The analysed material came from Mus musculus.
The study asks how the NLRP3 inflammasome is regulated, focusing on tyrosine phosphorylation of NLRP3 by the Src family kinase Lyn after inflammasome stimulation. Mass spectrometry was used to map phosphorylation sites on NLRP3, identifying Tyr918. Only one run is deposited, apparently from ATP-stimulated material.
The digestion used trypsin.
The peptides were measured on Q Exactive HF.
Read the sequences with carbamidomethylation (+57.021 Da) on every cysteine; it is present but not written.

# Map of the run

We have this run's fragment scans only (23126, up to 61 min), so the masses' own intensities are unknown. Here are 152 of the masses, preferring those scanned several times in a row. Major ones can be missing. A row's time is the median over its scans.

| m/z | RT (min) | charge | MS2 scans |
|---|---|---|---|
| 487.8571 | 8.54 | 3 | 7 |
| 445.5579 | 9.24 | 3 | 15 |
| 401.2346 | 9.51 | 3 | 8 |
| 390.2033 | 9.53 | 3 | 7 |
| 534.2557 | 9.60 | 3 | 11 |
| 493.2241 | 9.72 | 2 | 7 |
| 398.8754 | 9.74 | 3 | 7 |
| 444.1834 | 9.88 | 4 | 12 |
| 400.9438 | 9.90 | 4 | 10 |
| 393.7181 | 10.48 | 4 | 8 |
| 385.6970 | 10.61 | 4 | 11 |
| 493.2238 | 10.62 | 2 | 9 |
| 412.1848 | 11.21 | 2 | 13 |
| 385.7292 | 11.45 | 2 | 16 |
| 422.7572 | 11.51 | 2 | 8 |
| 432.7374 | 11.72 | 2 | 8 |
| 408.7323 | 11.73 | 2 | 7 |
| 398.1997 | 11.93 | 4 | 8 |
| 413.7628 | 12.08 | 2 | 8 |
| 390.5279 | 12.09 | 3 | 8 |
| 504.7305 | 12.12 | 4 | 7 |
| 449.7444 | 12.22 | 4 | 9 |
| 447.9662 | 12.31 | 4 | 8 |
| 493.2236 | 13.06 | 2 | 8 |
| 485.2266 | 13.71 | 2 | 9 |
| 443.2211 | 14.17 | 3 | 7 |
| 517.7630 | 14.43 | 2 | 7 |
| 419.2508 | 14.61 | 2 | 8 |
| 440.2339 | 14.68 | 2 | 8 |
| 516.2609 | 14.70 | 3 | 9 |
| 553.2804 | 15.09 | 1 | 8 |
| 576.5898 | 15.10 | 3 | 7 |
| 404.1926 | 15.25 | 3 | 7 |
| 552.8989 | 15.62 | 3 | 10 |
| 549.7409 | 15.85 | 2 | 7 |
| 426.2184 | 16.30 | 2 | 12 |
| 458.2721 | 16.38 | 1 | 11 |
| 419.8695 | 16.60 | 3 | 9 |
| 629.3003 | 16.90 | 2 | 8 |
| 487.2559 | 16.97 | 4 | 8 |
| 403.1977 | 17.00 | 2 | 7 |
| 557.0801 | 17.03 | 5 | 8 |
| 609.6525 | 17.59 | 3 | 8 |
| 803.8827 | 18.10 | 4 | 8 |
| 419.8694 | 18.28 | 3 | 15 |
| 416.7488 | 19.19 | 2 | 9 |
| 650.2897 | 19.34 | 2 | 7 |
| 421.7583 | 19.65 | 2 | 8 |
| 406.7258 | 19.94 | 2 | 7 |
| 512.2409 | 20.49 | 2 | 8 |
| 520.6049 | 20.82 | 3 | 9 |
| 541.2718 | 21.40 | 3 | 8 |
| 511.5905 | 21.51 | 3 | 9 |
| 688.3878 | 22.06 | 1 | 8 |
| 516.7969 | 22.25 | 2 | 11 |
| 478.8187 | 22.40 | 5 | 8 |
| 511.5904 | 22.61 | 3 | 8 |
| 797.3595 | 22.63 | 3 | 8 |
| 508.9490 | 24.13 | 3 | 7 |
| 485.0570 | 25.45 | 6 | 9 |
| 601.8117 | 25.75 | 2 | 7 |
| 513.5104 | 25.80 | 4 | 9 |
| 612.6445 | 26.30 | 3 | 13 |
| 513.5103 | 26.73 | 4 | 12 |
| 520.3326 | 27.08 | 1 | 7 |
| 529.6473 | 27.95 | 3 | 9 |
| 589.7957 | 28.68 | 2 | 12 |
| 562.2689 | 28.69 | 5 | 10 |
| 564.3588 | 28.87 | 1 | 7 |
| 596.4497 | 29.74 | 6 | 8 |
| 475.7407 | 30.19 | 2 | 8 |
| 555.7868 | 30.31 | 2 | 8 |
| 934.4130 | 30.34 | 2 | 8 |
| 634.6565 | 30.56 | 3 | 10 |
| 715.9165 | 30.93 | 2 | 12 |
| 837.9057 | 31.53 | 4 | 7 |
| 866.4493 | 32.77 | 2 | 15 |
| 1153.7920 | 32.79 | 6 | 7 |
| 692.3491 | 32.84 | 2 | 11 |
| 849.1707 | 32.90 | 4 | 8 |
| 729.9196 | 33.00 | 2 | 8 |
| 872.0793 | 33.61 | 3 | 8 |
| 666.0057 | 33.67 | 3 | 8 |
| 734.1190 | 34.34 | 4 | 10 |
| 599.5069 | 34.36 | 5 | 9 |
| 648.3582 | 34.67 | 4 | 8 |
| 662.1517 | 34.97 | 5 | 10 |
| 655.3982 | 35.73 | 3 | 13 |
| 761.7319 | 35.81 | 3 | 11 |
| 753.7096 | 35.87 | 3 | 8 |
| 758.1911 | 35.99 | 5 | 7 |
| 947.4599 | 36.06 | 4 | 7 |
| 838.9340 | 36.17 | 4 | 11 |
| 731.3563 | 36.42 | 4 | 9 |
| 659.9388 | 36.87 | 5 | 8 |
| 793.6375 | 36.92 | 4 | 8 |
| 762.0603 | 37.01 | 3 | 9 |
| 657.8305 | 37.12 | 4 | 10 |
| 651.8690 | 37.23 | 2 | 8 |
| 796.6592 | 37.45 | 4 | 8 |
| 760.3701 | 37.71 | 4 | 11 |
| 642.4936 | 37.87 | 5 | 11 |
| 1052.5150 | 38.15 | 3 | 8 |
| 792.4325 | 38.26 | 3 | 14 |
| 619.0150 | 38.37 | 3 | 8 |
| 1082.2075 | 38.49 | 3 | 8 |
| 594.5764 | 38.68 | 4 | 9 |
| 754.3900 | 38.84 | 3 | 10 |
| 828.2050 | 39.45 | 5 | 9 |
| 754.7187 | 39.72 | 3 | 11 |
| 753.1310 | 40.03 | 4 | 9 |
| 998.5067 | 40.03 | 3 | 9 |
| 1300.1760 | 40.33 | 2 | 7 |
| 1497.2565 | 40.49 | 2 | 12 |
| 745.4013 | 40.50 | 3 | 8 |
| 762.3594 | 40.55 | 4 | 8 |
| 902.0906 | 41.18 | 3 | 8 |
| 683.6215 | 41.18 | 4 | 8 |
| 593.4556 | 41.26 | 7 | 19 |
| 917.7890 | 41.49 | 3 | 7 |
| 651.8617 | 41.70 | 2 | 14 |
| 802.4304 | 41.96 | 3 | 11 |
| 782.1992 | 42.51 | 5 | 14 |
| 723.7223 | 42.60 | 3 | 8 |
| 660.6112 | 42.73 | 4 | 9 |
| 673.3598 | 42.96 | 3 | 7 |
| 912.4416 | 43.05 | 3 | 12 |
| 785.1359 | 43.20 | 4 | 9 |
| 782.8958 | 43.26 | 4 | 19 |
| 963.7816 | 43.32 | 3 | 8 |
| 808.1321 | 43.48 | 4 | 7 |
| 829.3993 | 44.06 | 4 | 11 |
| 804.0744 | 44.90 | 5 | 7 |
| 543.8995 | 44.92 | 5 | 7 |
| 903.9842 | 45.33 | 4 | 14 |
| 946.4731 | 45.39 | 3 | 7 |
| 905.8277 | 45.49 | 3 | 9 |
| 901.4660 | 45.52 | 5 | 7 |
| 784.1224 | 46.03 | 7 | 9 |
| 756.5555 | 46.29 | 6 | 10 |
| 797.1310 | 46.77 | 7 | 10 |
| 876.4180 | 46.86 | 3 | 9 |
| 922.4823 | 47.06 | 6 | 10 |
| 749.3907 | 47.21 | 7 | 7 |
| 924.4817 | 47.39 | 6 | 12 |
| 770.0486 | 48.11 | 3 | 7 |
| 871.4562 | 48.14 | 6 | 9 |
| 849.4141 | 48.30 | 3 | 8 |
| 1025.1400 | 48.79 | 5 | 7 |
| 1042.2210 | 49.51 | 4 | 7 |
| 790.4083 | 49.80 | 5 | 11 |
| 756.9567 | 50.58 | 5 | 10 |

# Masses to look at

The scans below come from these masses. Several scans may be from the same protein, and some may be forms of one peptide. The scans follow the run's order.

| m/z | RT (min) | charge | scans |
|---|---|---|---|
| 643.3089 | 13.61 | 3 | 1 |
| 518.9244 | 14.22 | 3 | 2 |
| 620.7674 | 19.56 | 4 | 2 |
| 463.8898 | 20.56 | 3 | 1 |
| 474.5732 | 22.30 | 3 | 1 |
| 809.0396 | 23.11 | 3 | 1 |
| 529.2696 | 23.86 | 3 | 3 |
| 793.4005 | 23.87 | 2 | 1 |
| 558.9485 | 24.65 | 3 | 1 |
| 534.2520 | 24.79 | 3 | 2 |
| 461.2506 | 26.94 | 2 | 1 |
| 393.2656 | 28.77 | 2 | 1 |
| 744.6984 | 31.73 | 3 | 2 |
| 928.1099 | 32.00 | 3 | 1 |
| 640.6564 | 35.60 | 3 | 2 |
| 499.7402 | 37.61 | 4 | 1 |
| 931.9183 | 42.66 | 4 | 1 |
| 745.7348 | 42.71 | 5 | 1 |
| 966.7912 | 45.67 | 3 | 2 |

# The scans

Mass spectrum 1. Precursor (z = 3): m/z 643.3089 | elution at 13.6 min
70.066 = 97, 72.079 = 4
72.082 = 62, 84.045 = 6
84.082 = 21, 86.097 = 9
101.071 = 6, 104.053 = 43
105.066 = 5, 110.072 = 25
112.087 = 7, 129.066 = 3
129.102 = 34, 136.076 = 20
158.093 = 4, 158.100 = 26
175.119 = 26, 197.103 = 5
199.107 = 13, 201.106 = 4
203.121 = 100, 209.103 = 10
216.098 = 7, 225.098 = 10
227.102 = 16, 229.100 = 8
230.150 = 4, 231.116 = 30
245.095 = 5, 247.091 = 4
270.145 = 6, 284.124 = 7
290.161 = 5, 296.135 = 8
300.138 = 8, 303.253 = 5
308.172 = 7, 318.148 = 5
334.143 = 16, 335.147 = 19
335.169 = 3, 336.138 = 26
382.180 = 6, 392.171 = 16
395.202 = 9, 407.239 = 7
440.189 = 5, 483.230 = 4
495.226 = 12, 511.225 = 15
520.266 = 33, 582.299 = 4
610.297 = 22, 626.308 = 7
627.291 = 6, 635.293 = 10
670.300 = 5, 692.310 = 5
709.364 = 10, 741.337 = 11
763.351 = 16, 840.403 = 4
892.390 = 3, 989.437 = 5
Assignment: MVSQSHAVVPEGADKGCR (99%)
Source protein: Macrophage mannose receptor 1 (Mrc1, Q61830)
Fragment assignments:
- P immonium, 70.066
- V immonium, 72.082
- E-H2O immonium, 84.045
- K-NH3 immonium, 84.082
- Q immonium, 101.071
- M immonium, 104.053
- H immonium, 110.072
- R-NH3 immonium, 112.087
- GA internal, 129.066
- y1-NH3, 158.093
- y1, 175.119
- SH-CO internal, 197.103
- PE-CO internal, 199.107
- a2, 203.121
- HA internal, 209.103
- SQ internal, 216.098
- SH internal, 225.098
- PE internal, 227.102
- b2, 231.116
- PEG internal, 284.124
- SHA internal, 296.135
- b3-H2O, 300.138
- HAV internal, 308.172
- b3, 318.148
- y2, 335.147
- y7²⁺, 382.180
- y3, 392.171
- SHAV internal, 395.202
- HAVV internal, 407.239
- SQSH internal, 440.189
- y9²⁺, 495.226
- y4, 520.266
- y5, 635.293
- b6, 670.300
- b7, 741.337
- y7, 763.351
- b8, 840.403
- y8, 892.390

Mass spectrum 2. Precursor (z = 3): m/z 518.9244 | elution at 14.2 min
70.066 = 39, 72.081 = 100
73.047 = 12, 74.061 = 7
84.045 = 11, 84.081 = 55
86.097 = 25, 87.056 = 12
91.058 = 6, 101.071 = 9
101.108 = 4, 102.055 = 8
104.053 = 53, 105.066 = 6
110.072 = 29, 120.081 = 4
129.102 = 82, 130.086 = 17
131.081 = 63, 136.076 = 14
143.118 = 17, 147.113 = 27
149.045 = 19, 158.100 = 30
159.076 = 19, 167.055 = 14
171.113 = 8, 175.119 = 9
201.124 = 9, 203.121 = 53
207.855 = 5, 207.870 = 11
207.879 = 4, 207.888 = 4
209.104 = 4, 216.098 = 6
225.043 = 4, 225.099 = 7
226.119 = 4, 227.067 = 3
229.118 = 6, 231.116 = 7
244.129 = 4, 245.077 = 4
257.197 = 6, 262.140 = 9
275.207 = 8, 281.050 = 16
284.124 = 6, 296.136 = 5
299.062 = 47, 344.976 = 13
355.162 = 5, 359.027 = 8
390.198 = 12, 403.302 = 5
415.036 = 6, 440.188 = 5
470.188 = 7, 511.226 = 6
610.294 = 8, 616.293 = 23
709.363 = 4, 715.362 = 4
Against scan 1, the neutral mass is about 373.15 Da lighter. Shared peaks include that scan's b2. Shifted by that mass: that scan's y4 to 147.113 (y1 here), y5 to 262.140 (y2 here), y7 to 390.198 (y4 here).
Assignment: MVSQSHAVVPEGADK (90%)
Source protein: Macrophage mannose receptor 1 (Mrc1, Q61830)
Fragment assignments:
- P immonium, 70.066
- V immonium, 72.081
- y1²⁺, 74.061
- E-H2O immonium, 84.045
- K-NH3 immonium, 84.081
- Q immonium, 101.071
- K immonium, 101.108
- E immonium, 102.055
- M immonium, 104.053
- H immonium, 110.072
- y1-H2O, 129.102
- y1-NH3, 130.086
- y1, 147.113
- a2, 203.121
- b2, 231.116
- y2-H2O, 244.129
- y2, 262.140
- PEG internal, 284.124
- SHA internal, 296.136
- PEGA internal, 355.162
- y4, 390.198
- SQSH internal, 440.188
- PEGAD internal, 470.188
- y6, 616.293
- y7, 715.362

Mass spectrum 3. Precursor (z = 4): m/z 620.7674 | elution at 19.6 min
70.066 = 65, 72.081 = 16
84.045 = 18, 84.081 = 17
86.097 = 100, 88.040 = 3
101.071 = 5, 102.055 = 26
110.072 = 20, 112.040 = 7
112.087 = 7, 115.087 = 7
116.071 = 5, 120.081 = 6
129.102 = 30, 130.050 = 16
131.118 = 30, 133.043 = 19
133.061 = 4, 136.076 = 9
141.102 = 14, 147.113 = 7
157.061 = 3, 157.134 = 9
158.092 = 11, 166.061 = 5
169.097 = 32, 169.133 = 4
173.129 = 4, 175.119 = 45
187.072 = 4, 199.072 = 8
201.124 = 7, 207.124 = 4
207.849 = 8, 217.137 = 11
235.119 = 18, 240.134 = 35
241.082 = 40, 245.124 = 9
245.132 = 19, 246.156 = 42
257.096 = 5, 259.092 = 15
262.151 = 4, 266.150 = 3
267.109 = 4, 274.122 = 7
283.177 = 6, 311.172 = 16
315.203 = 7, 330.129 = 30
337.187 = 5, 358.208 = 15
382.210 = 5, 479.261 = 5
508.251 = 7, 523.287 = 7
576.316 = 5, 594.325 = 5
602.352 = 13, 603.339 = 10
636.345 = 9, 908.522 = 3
Assignment: LCPHEQEDADCSSESVKFDAR (90%)
Source protein: Macrophage scavenger receptor types I and II (Msr1, P30204)
Fragment assignments:
- P immonium, 70.066
- V immonium, 72.081
- E-H2O immonium, 84.045
- K-NH3 immonium, 84.081
- L/I immonium, 86.097
- D immonium, 88.040
- Q immonium, 101.071
- E immonium, 102.055
- H immonium, 110.072
- R-NH3 immonium, 112.087
- F immonium, 120.081
- C(cam) immonium, 133.043
- y1-NH3, 158.092
- y1, 175.119
- y2, 246.156
- b2, 274.122
- SVK internal, 315.203
- y4, 508.251
- y5, 636.345

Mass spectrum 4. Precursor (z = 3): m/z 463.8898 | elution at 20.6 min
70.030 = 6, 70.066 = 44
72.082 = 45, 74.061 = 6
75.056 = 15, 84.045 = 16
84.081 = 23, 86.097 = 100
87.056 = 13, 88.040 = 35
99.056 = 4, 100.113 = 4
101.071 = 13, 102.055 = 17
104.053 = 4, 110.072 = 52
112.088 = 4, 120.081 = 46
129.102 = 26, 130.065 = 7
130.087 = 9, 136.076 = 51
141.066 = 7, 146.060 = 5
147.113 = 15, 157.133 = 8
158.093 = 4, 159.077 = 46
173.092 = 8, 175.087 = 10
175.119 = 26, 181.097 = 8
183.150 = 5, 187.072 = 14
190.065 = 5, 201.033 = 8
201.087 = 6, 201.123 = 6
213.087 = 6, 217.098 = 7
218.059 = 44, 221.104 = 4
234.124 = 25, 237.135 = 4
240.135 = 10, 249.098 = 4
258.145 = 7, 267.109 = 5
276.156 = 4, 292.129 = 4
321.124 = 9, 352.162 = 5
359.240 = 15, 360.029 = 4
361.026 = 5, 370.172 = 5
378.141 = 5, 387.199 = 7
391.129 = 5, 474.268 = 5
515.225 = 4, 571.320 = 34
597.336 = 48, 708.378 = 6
Assignment: NFYQEHPDLAR (65%)
Source protein: Probable ATP-dependent RNA helicase DDX5 (Ddx5, Q61656), if the peptide is right
Fragment assignments:
- P immonium, 70.066
- E-H2O immonium, 84.045
- L/I immonium, 86.097
- a1, 87.056
- D immonium, 88.040
- Q immonium, 101.071
- E immonium, 102.055
- H immonium, 110.072
- R-NH3 immonium, 112.088
- F immonium, 120.081
- Y immonium, 136.076
- y1-NH3, 158.093
- y1, 175.119
- PD internal, 213.087
- a2, 234.124
- EH-H2O internal, 249.098
- EH internal, 267.109
- YQ internal, 292.129
- y3, 359.240
- y4, 474.268
- y5, 571.320
- y6, 708.378

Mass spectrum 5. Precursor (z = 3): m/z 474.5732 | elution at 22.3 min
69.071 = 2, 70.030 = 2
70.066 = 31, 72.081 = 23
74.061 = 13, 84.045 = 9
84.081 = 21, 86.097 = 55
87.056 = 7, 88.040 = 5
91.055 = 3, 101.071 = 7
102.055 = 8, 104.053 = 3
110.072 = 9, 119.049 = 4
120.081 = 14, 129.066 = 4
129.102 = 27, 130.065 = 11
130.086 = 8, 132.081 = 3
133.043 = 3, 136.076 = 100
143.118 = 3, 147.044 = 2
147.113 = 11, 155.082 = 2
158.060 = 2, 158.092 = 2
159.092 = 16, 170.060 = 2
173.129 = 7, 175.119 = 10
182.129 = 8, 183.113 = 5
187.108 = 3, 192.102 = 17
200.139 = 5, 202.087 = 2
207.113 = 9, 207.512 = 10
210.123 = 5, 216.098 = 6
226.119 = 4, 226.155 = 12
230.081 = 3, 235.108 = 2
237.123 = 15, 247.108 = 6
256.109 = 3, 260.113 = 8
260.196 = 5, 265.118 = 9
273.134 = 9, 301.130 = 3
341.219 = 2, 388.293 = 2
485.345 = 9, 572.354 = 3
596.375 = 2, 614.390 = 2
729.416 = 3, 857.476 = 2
Assignment: YTNWGADEPKLK (99%)
Source protein: Macrophage mannose receptor 1 (Mrc1, Q61830)
Fragment assignments:
- P immonium, 70.066
- y1²⁺, 74.061
- E-H2O immonium, 84.045
- K-NH3 immonium, 84.081
- L/I immonium, 86.097
- N immonium, 87.056
- D immonium, 88.040
- GA-CO internal, 101.071
- E immonium, 102.055
- GA internal, 129.066
- y1-H2O, 129.102
- y1-NH3, 130.086
- Y immonium, 136.076
- y1, 147.113
- W immonium, 159.092
- TN internal, 216.098
- PK internal, 226.155
- a2, 237.123
- b2-H2O, 247.108
- y2, 260.196
- b2, 265.118
- NW-CO internal, 273.134
- NW internal, 301.130
- y3, 388.293
- y4, 485.345
- y5-H2O, 596.375
- y5, 614.390
- y6, 729.416
- y8, 857.476

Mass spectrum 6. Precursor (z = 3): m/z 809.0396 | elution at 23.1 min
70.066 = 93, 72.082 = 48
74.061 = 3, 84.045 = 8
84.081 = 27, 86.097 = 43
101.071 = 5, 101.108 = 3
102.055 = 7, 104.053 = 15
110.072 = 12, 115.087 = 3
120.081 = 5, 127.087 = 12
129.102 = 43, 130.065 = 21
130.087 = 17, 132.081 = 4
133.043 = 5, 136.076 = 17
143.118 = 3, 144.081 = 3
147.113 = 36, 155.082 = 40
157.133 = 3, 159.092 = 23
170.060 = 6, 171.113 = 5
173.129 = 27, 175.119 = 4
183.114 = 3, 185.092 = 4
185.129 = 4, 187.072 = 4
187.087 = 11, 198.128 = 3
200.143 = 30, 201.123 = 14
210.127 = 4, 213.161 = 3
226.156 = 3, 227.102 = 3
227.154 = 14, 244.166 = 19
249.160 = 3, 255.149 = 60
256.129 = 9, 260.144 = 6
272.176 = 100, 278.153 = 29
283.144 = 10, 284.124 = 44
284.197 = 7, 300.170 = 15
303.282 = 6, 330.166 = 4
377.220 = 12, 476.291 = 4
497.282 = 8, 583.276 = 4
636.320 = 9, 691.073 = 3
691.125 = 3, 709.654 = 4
Assignment: WLPGEPSHENNRQEDCVVMK (90%)
Source protein: Macrophage mannose receptor 1 (Mrc1, Q61830)
Fragment assignments:
- P immonium, 70.066
- V immonium, 72.082
- y1²⁺, 74.061
- E-H2O immonium, 84.045
- K-NH3 immonium, 84.081
- L/I immonium, 86.097
- Q immonium, 101.071
- K immonium, 101.108
- E immonium, 102.055
- M immonium, 104.053
- H immonium, 110.072
- PG-CO internal, 127.087
- y1-H2O, 129.102
- y1-NH3, 130.087
- C(cam) immonium, 133.043
- y1, 147.113
- PG internal, 155.082
- W immonium, 159.092
- PS internal, 185.092
- GE internal, 187.072
- EP internal, 227.102
- y2-H2O, 260.144
- a2, 272.176
- y2, 278.153
- PGE internal, 284.124
- b2, 300.170
- y3, 377.220
- y4, 476.291
- y5, 636.320

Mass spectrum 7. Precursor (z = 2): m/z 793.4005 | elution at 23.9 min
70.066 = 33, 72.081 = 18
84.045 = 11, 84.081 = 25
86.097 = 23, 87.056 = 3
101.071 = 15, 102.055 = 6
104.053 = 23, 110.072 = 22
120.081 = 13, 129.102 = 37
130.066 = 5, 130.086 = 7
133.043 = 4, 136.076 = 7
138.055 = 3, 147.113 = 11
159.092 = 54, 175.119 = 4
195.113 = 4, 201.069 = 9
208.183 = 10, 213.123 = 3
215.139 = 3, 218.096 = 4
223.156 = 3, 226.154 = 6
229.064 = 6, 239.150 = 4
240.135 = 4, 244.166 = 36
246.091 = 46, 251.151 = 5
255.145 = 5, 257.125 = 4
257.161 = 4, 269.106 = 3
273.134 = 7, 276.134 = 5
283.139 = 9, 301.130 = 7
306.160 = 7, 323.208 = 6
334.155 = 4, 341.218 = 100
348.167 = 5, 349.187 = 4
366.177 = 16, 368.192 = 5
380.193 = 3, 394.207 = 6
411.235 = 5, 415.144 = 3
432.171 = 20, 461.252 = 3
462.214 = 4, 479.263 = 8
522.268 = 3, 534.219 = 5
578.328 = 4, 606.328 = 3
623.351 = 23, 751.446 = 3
Assignment: MNWFQQKPGQPPK (99%)
Source protein: Ig kappa chain V-III region PC 2880/PC 1229 (P01654)
Fragment assignments:
- P immonium, 70.066
- Q-NH3 immonium, 84.045
- K-NH3 immonium, 84.081
- N immonium, 87.056
- Q immonium, 101.071
- M immonium, 104.053
- F immonium, 120.081
- y1-H2O, 129.102
- y1-NH3, 130.086
- y1, 147.113
- W immonium, 159.092
- PP internal, 195.113
- a2, 218.096
- y2-H2O, 226.154
- b2-NH3, 229.064
- y2, 244.166
- b2, 246.091
- QQ internal, 257.125
- QK internal, 257.161
- NW-CO internal, 273.134
- FQ internal, 276.134
- PGQ internal, 283.139
- NW internal, 301.130
- WF-CO internal, 306.160
- y3-H2O, 323.208
- WF internal, 334.155
- y3, 341.218
- PGQP internal, 380.193
- QKPG internal, 411.235
- b3-NH3, 415.144
- b3, 432.171
- WFQ internal, 462.214
- y6-NH3, 606.328
- y6, 623.351
- y7, 751.446

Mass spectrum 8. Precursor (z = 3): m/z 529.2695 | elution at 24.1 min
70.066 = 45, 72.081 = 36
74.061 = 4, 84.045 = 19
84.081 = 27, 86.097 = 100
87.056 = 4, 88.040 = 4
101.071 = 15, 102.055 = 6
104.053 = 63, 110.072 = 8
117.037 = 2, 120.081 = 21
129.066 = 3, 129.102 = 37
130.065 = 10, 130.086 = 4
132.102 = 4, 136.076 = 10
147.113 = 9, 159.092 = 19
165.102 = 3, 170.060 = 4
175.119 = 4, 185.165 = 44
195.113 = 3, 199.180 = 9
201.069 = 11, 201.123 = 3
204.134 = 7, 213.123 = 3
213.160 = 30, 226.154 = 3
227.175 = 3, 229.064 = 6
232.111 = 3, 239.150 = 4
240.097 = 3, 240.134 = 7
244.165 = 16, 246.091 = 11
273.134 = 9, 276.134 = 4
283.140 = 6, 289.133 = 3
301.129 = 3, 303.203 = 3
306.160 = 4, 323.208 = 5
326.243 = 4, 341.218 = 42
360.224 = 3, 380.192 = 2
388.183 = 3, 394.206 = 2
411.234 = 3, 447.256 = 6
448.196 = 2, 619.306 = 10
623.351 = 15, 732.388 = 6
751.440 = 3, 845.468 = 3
The same neutral mass as scan 7, in a different charge state and at about the same time. The peaks in common include scan 7's b2, y1, y2, y3, y6 and y7.
Assignment: MNWFQQKPGQPPK (99%)
Source protein: Ig kappa chain V-III region PC 2880/PC 1229 (P01654)
Fragment assignments:
- P immonium, 70.066
- y1²⁺, 74.061
- Q-NH3 immonium, 84.045
- K-NH3 immonium, 84.081
- N immonium, 87.056
- Q immonium, 101.071
- M immonium, 104.053
- F immonium, 120.081
- y1-H2O, 129.102
- y1-NH3, 130.086
- y1, 147.113
- W immonium, 159.092
- y2-H2O, 226.154
- b2-NH3, 229.064
- y2, 244.165
- b2, 246.091
- PGQ internal, 283.140
- y3-H2O, 323.208
- y3, 341.218
- PGQP internal, 380.192
- QKPG internal, 411.234
- NWF internal, 448.196
- y6, 623.351
- y7, 751.440

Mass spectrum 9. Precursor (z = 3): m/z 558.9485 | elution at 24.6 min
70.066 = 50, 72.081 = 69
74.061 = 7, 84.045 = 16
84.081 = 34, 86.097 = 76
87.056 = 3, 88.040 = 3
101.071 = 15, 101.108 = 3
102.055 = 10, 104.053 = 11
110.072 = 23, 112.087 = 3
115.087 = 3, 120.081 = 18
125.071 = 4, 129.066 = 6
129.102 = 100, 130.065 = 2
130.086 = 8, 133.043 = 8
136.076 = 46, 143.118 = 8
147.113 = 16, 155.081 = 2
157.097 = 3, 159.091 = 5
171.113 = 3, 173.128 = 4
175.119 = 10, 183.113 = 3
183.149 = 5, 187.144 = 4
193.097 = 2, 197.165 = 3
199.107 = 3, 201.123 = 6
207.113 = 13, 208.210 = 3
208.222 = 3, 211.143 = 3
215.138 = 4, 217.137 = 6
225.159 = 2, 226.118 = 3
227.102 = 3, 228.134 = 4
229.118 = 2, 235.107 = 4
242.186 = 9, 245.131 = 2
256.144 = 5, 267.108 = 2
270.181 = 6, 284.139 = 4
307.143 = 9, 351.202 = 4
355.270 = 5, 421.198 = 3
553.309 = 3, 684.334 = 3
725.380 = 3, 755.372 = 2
Assignment: LKLPWHEAETYCK (90%)
Source protein: Macrophage mannose receptor 1 (Mrc1, Q61830)
Fragment assignments:
- P immonium, 70.066
- y1²⁺, 74.061
- E-H2O immonium, 84.045
- K-NH3 immonium, 84.081
- L/I immonium, 86.097
- K immonium, 101.108
- E immonium, 102.055
- H immonium, 110.072
- y1-H2O, 129.102
- y1-NH3, 130.086
- C(cam) immonium, 133.043
- Y immonium, 136.076
- y1, 147.113
- W immonium, 159.091
- b2-NH3, 225.159
- b2, 242.186
- y2, 307.143
- b3, 355.270
- PWH internal, 421.198

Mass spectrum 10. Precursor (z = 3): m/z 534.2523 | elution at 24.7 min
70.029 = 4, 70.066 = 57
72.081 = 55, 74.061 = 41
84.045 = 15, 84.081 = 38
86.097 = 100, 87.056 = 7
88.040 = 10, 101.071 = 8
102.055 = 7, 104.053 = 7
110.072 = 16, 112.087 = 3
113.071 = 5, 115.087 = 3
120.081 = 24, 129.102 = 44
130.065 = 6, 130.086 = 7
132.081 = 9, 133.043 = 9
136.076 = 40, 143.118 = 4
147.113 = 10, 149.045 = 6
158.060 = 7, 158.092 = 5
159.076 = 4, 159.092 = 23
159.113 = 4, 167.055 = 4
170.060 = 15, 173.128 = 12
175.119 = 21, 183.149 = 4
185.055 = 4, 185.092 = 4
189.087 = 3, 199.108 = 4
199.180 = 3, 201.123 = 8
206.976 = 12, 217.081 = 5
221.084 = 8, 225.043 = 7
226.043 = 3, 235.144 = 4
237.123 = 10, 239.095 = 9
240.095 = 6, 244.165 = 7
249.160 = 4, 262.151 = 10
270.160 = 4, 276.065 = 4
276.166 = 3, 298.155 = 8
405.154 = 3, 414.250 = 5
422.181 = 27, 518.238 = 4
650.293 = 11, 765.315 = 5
Assignment: WKVYGTTDDLCSR (99%)
Source protein: Macrophage mannose receptor 1 (Mrc1, Q61830)
Fragment assignments:
- V immonium, 72.081
- T immonium, 74.061
- K-NH3 immonium, 84.081
- L/I immonium, 86.097
- D immonium, 88.040
- R-NH3 immonium, 112.087
- C(cam) immonium, 133.043
- Y immonium, 136.076
- b2²⁺, 158.092
- W immonium, 159.092
- y1, 175.119
- y2, 262.151
- b2-NH3, 298.155
- y3-NH3, 405.154
- b3, 414.250
- y3, 422.181
- y4-NH3, 518.238
- y5, 650.293
- y6, 765.315

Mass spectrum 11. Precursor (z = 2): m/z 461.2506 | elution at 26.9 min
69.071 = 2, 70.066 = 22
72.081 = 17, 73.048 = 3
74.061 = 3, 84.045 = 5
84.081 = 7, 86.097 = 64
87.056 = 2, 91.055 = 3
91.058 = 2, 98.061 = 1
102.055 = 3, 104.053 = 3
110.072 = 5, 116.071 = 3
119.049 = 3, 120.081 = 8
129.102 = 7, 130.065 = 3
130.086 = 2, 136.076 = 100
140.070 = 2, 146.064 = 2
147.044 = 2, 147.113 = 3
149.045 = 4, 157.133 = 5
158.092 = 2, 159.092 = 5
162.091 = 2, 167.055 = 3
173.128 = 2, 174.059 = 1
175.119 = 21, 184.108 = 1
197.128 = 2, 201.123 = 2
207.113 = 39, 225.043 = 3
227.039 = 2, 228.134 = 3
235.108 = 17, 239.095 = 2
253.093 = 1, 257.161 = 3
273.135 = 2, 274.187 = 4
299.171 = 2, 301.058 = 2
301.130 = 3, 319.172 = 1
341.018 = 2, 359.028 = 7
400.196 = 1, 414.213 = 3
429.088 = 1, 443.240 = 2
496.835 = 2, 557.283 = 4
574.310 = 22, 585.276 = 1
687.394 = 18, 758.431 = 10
Assignment: YALNVWR (80%); or YALNWVR (10%)
Source protein: Uncharacterized protein KIAA1958 homolog (Q8C4P0), if the peptide is right
Fragment assignments for the leading candidate:
- V immonium, 72.081
- L/I immonium, 86.097
- N immonium, 87.056
- Y immonium, 136.076
- y1-NH3, 158.092
- W immonium, 159.092
- y1, 175.119
- a2, 207.113
- LN internal, 228.134
- b2, 235.108
- ALN internal, 299.171
- NVW internal, 400.196
- y3-NH3, 443.240
- y4-NH3, 557.283
- y4, 574.310
- y5, 687.394
- y6, 758.431

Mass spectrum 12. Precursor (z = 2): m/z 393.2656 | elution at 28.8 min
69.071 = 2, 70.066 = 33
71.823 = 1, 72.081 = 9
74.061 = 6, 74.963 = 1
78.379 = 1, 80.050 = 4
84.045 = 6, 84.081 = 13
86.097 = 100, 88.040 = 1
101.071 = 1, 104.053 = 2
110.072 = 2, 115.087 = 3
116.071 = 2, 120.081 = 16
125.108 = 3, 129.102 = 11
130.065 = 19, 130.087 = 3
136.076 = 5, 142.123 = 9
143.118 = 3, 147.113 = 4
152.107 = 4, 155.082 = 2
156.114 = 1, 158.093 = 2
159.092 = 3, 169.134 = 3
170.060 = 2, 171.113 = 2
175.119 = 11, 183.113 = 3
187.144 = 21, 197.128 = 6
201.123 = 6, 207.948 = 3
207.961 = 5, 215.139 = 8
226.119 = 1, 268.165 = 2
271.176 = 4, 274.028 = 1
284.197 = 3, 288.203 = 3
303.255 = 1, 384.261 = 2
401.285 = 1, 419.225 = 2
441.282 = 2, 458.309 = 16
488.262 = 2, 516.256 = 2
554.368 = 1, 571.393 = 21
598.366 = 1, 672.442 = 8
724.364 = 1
Assignment: IGITILR (40%); or LGITLLR (40%)
Source protein: Calcium-activated potassium channel subunit beta-2 (Kcnmb2, Q9CZM9), if the peptide is right
Fragment assignments for the leading candidate:
- T immonium, 74.061
- L/I immonium, 86.097
- a2, 143.118
- y1-NH3, 158.093
- b2, 171.113
- y1, 175.119
- y2-NH3, 271.176
- b3, 284.197
- y2, 288.203
- precursor-H2O²⁺, 384.261
- y3, 401.285
- y6, 672.442

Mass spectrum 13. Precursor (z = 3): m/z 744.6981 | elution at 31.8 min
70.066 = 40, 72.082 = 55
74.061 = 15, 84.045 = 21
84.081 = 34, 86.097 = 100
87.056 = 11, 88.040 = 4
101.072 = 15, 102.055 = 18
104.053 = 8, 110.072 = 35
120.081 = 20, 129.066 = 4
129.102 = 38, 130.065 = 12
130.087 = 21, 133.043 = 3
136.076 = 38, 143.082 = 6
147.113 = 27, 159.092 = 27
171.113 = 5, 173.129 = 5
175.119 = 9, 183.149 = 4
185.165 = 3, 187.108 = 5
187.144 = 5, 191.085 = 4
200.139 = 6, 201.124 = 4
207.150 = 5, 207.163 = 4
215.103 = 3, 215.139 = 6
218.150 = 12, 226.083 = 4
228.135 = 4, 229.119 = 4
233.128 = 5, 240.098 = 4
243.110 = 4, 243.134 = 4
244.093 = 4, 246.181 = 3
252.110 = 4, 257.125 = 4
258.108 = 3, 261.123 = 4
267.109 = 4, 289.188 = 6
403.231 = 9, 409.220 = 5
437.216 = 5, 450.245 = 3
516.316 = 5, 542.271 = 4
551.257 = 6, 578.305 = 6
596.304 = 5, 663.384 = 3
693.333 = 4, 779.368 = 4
Assignment: unknown

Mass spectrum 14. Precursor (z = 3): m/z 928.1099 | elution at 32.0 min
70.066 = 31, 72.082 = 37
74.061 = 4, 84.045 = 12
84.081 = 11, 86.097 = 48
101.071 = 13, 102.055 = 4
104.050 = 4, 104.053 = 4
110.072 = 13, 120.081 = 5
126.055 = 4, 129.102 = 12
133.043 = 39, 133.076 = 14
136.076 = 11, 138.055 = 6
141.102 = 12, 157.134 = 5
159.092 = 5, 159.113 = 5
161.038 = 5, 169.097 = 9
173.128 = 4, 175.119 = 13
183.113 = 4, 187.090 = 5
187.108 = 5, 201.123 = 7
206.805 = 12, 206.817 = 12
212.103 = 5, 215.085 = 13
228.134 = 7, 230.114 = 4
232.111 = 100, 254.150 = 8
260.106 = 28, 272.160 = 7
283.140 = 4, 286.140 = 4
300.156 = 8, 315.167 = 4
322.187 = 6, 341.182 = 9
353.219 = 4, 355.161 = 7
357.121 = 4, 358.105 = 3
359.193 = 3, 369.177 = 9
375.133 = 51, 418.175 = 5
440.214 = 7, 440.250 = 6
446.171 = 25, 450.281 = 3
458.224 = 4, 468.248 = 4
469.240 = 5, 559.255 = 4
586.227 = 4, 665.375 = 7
Assignment: CVDALSAISVQTATCNPEAESQKFR (90%)
Source protein: Macrophage mannose receptor 1 (Mrc1, Q61830)
Fragment assignments:
- P immonium, 70.066
- V immonium, 72.082
- T immonium, 74.061
- E-H2O immonium, 84.045
- K-NH3 immonium, 84.081
- L/I immonium, 86.097
- Q immonium, 101.071
- E immonium, 102.055
- F immonium, 120.081
- a1, 133.043
- SV-CO internal, 159.113
- SV-H2O internal, 169.097
- LS-CO internal, 173.128
- y1, 175.119
- LS-H2O internal, 183.113
- SV internal, 187.108
- LS internal, 201.123
- NP internal, 212.103
- VQ internal, 228.134
- QT internal, 230.114
- a2, 232.111
- ALS-H2O internal, 254.150
- b2, 260.106
- ALS internal, 272.160
- VDA internal, 286.140
- DAL internal, 300.156
- SVQ internal, 315.167
- y2, 322.187
- b3-H2O, 357.121
- SAIS internal, 359.193
- b3, 375.133
- a4, 418.175
- b4, 446.171
- y3, 450.281
- b5, 559.255
- y5, 665.375

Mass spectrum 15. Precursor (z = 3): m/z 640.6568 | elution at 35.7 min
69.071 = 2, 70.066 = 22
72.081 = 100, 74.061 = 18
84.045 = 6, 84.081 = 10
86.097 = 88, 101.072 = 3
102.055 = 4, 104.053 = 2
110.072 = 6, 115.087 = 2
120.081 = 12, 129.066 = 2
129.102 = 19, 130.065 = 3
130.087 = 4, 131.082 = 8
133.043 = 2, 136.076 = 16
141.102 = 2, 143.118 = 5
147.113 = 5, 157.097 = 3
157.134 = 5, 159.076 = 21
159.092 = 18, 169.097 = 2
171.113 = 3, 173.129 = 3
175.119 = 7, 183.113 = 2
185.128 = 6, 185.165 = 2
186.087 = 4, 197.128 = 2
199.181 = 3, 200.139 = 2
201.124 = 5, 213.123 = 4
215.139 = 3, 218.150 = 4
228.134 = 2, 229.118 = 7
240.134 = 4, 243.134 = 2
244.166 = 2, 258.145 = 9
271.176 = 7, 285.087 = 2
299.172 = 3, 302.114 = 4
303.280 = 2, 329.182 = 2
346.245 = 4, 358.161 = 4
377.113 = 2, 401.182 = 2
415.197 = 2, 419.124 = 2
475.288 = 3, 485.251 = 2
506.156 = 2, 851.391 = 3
Assignment: TGVAGGLWDVLSCEEKAK (90%)
Source protein: Macrophage mannose receptor 1 (Mrc1, Q61830)
Fragment assignments:
- V immonium, 72.081
- y1²⁺, 74.061
- E-H2O immonium, 84.045
- K-NH3 immonium, 84.081
- L/I immonium, 86.097
- AG-CO internal, 101.072
- E immonium, 102.055
- AG internal, 129.066
- y1-H2O, 129.102
- y1-NH3, 130.087
- a2, 131.082
- C(cam) immonium, 133.043
- VA-CO internal, 143.118
- y1, 147.113
- GV internal, 157.097
- b2, 159.076
- W immonium, 159.092
- VA internal, 171.113
- AGG internal, 186.087
- y2-H2O, 200.139
- y2-NH3, 201.124
- y2, 218.150
- GVA internal, 228.134
- b3-H2O, 240.134
- b3, 258.145
- AGGL internal, 299.172
- WD internal, 302.114
- b4, 329.182
- y3, 346.245
- SCE internal, 377.113
- WDV internal, 401.182
- LWD internal, 415.197
- CEE internal, 419.124
- y4, 475.288
- SCEE internal, 506.156
- y7, 851.391

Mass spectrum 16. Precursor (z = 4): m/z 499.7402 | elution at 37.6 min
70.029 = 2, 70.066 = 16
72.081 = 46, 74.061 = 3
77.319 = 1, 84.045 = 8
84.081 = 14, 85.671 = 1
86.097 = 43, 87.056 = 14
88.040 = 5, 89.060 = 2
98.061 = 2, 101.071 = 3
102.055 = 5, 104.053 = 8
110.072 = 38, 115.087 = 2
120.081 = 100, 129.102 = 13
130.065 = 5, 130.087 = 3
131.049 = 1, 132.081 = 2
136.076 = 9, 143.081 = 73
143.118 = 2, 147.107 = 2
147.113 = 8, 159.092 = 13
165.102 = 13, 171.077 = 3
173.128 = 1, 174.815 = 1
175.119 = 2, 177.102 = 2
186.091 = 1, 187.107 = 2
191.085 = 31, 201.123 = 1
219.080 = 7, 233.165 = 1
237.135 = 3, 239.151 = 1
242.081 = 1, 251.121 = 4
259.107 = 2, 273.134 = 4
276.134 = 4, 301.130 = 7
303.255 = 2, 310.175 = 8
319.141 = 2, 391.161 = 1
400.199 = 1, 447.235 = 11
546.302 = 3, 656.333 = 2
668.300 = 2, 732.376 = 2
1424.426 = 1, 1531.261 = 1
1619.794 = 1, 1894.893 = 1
Assignment: SMFQDVRDAVDWVHYK (90%)
Source protein: Cytosolic purine 5'-nucleotidase (Nt5c2, Q3V1L4)
Fragment assignments:
- V immonium, 72.081
- y1²⁺, 74.061
- Q-NH3 immonium, 84.045
- K-NH3 immonium, 84.081
- D immonium, 88.040
- Q immonium, 101.071
- M immonium, 104.053
- H immonium, 110.072
- F immonium, 120.081
- y1-H2O, 129.102
- y1-NH3, 130.087
- Y immonium, 136.076
- y1, 147.113
- W immonium, 159.092
- a2, 191.085
- b2, 219.080
- VH internal, 237.135
- HY-CO internal, 273.134
- FQ internal, 276.134
- HY internal, 301.130
- y2, 310.175
- FQD internal, 391.161
- VHY internal, 400.199
- y3, 447.235
- y4, 546.302
- y5, 732.376

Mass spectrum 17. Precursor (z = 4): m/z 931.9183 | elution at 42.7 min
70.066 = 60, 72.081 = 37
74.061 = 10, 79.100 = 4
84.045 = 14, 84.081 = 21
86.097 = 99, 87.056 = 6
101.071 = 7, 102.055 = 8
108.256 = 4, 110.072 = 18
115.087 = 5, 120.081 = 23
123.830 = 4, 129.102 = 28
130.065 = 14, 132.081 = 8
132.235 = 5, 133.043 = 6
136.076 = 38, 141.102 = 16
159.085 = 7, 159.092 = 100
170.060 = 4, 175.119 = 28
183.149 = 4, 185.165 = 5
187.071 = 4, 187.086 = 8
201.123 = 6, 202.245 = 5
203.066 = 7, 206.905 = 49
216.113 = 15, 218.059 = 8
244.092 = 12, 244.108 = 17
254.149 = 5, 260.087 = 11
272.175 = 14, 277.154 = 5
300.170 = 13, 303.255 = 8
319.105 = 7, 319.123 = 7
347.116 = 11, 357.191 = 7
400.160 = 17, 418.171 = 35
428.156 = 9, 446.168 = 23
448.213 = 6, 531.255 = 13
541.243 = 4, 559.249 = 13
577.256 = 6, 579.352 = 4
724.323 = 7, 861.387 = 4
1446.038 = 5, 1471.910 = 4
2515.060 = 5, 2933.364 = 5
Assignment: SDGWLWCGTTTDYDKDKLFGFCPLHFEGSER (90%)
Source protein: Macrophage mannose receptor 1 (Mrc1, Q61830)
Fragment assignments:
- P immonium, 70.066
- T immonium, 74.061
- E-H2O immonium, 84.045
- K-NH3 immonium, 84.081
- L/I immonium, 86.097
- E immonium, 102.055
- H immonium, 110.072
- F immonium, 120.081
- C(cam) immonium, 133.043
- Y immonium, 136.076
- W immonium, 159.092
- y1, 175.119
- EG internal, 187.071
- b2, 203.066
- GW-CO internal, 216.113
- CG internal, 218.059
- GW internal, 244.108
- b3, 260.087
- WL-CO internal, 272.175
- WL internal, 300.170
- CGT internal, 319.105
- WC-CO internal, 319.123
- WC internal, 347.116
- GWL internal, 357.191
- a4, 418.171
- b4-H2O, 428.156
- b4, 446.168
- y4, 448.213
- a5, 531.255
- b5-H2O, 541.243
- b5, 559.249
- y5, 577.256
- y6, 724.323
- y7, 861.387

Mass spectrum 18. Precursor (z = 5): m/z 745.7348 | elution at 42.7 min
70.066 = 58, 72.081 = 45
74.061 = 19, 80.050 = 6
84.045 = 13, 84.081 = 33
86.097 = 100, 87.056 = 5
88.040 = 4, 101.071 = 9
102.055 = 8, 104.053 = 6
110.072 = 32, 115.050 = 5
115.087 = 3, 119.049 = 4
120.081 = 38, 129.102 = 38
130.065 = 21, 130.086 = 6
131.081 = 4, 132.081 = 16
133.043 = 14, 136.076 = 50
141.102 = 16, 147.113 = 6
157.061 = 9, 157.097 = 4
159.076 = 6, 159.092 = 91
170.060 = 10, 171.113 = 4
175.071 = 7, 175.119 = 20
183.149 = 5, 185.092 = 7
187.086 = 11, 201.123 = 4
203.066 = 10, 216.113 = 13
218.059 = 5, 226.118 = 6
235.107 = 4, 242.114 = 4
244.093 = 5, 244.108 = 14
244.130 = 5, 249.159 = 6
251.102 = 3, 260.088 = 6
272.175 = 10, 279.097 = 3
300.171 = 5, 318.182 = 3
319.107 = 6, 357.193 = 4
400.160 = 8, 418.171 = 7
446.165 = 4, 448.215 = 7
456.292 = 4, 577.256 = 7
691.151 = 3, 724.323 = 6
Same neutral mass as scan 17, at another charge and at about the same time. Recurring here: scan 17's b2, b3, b4, y1, y4, y5 and y6.
Assignment: SDGWLWCGTTTDYDKDKLFGFCPLHFEGSER (60%)
Source protein: Macrophage mannose receptor 1 (Mrc1, Q61830), if the peptide is right
Fragment assignments:
- P immonium, 70.066
- T immonium, 74.061
- E-H2O immonium, 84.045
- K-NH3 immonium, 84.081
- L/I immonium, 86.097
- D immonium, 88.040
- E immonium, 102.055
- H immonium, 110.072
- F immonium, 120.081
- GT-CO internal, 131.081
- C(cam) immonium, 133.043
- Y immonium, 136.076
- GT internal, 159.076
- W immonium, 159.092
- a2, 175.071
- y1, 175.119
- b2, 203.066
- GW-CO internal, 216.113
- CG internal, 218.059
- GW internal, 244.108
- DK internal, 244.130
- DY-CO internal, 251.102
- b3, 260.088
- WL-CO internal, 272.175
- DY internal, 279.097
- WL internal, 300.171
- LFG internal, 318.182
- CGT internal, 319.107
- GWL internal, 357.193
- a4, 418.171
- b4, 446.165
- y4, 448.215
- y5, 577.256
- y6, 724.323

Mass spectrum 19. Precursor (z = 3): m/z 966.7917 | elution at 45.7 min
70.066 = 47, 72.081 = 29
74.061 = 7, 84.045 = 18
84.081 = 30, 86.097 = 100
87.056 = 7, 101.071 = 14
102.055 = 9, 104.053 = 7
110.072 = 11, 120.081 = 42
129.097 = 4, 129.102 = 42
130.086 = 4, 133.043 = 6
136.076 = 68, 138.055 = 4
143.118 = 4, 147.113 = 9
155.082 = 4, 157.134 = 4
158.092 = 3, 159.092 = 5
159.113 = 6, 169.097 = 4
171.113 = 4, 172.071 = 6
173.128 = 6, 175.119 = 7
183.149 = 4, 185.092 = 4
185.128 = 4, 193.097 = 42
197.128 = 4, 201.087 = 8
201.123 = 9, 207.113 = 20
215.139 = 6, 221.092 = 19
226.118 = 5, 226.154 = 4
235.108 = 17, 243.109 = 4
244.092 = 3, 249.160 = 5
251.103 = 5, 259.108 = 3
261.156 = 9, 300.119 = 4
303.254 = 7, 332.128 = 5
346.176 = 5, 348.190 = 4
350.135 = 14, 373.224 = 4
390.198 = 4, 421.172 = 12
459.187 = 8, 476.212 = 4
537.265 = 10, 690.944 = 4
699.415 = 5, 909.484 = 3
Assignment: GYEAMYSLLGNANGAVCAFPFKFENK (90%)
Source protein: Macrophage mannose receptor 1 (Mrc1, Q61830)
Fragment assignments:
- P immonium, 70.066
- V immonium, 72.081
- y1²⁺, 74.061
- E-H2O immonium, 84.045
- K-NH3 immonium, 84.081
- L/I immonium, 86.097
- N immonium, 87.056
- E immonium, 102.055
- M immonium, 104.053
- F immonium, 120.081
- y1-H2O, 129.102
- y1-NH3, 130.086
- C(cam) immonium, 133.043
- Y immonium, 136.076
- LG-CO internal, 143.118
- y1, 147.113
- LG internal, 171.113
- GN internal, 172.071
- SL-CO internal, 173.128
- a2, 193.097
- EA internal, 201.087
- SL internal, 201.123
- b2, 221.092
- GNA internal, 243.109
- EN internal, 244.092
- YS internal, 251.103
- y2, 261.156
- b3-H2O, 332.128
- b3, 350.135
- PFK internal, 373.224
- y3, 390.198
- b4, 421.172
- y4, 537.265
- y7, 909.484

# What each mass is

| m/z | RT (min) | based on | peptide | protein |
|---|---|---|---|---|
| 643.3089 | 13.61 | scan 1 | MVSQSHAVVPEGADKGCR | Mrc1 |
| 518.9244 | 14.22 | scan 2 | MVSQSHAVVPEGADK | Mrc1 |
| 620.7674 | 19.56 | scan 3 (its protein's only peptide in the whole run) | LCPHEQEDADCSSESVKFDAR | Msr1 (rests on one peptide) |
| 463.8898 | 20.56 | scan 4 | NFYQEHPDLAR (uncertain) | Ddx5, if the peptide is right |
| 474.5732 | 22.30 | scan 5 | YTNWGADEPKLK | Mrc1 |
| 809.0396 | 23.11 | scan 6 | WLPGEPSHENNRQEDCVVMK | Mrc1 |
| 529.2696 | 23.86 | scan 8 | MNWFQQKPGQPPK | Ig kappa chain V-III region PC 2880/PC 1229 (P01654) |
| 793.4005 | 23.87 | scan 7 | MNWFQQKPGQPPK | Ig kappa chain V-III region PC 2880/PC 1229 (P01654) |
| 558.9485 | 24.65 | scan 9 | LKLPWHEAETYCK | Mrc1 |
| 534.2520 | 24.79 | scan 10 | WKVYGTTDDLCSR | Mrc1 |
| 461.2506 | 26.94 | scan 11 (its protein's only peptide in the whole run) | YALNVWR (uncertain) | Uncharacterized protein KIAA1958 homolog (Q8C4P0), if the peptide is right (rests on one peptide) |
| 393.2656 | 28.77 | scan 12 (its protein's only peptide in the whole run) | IGITILR (only a guess) | Kcnmb2, if the peptide is right (rests on one peptide) |
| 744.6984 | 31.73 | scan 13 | unlabelled | - |
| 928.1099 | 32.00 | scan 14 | CVDALSAISVQTATCNPEAESQKFR | Mrc1 |
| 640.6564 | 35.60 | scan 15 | TGVAGGLWDVLSCEEKAK | Mrc1 |
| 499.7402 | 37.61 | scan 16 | SMFQDVRDAVDWVHYK | Nt5c2 |
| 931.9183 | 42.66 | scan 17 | SDGWLWCGTTTDYDKDKLFGFCPLHFEGSER | Mrc1 |
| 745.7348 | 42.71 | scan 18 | SDGWLWCGTTTDYDKDKLFGFCPLHFEGSER (uncertain) | Mrc1, if the peptide is right |
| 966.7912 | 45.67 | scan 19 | GYEAMYSLLGNANGAVCAFPFKFENK | Mrc1 |

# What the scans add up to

- Scans 1, 2, 5, 6, 9, 10, 14, 15, 17 and 19: 10 peptides of Macrophage mannose receptor 1 (Mrc1, Q61830). These scans cover residues 35-59, 139-177, 188-218, 448-467, 488-505, 605-622, 1111-1123 and 1175-1186 of its 1456 residues. Scan 18 may belong here too.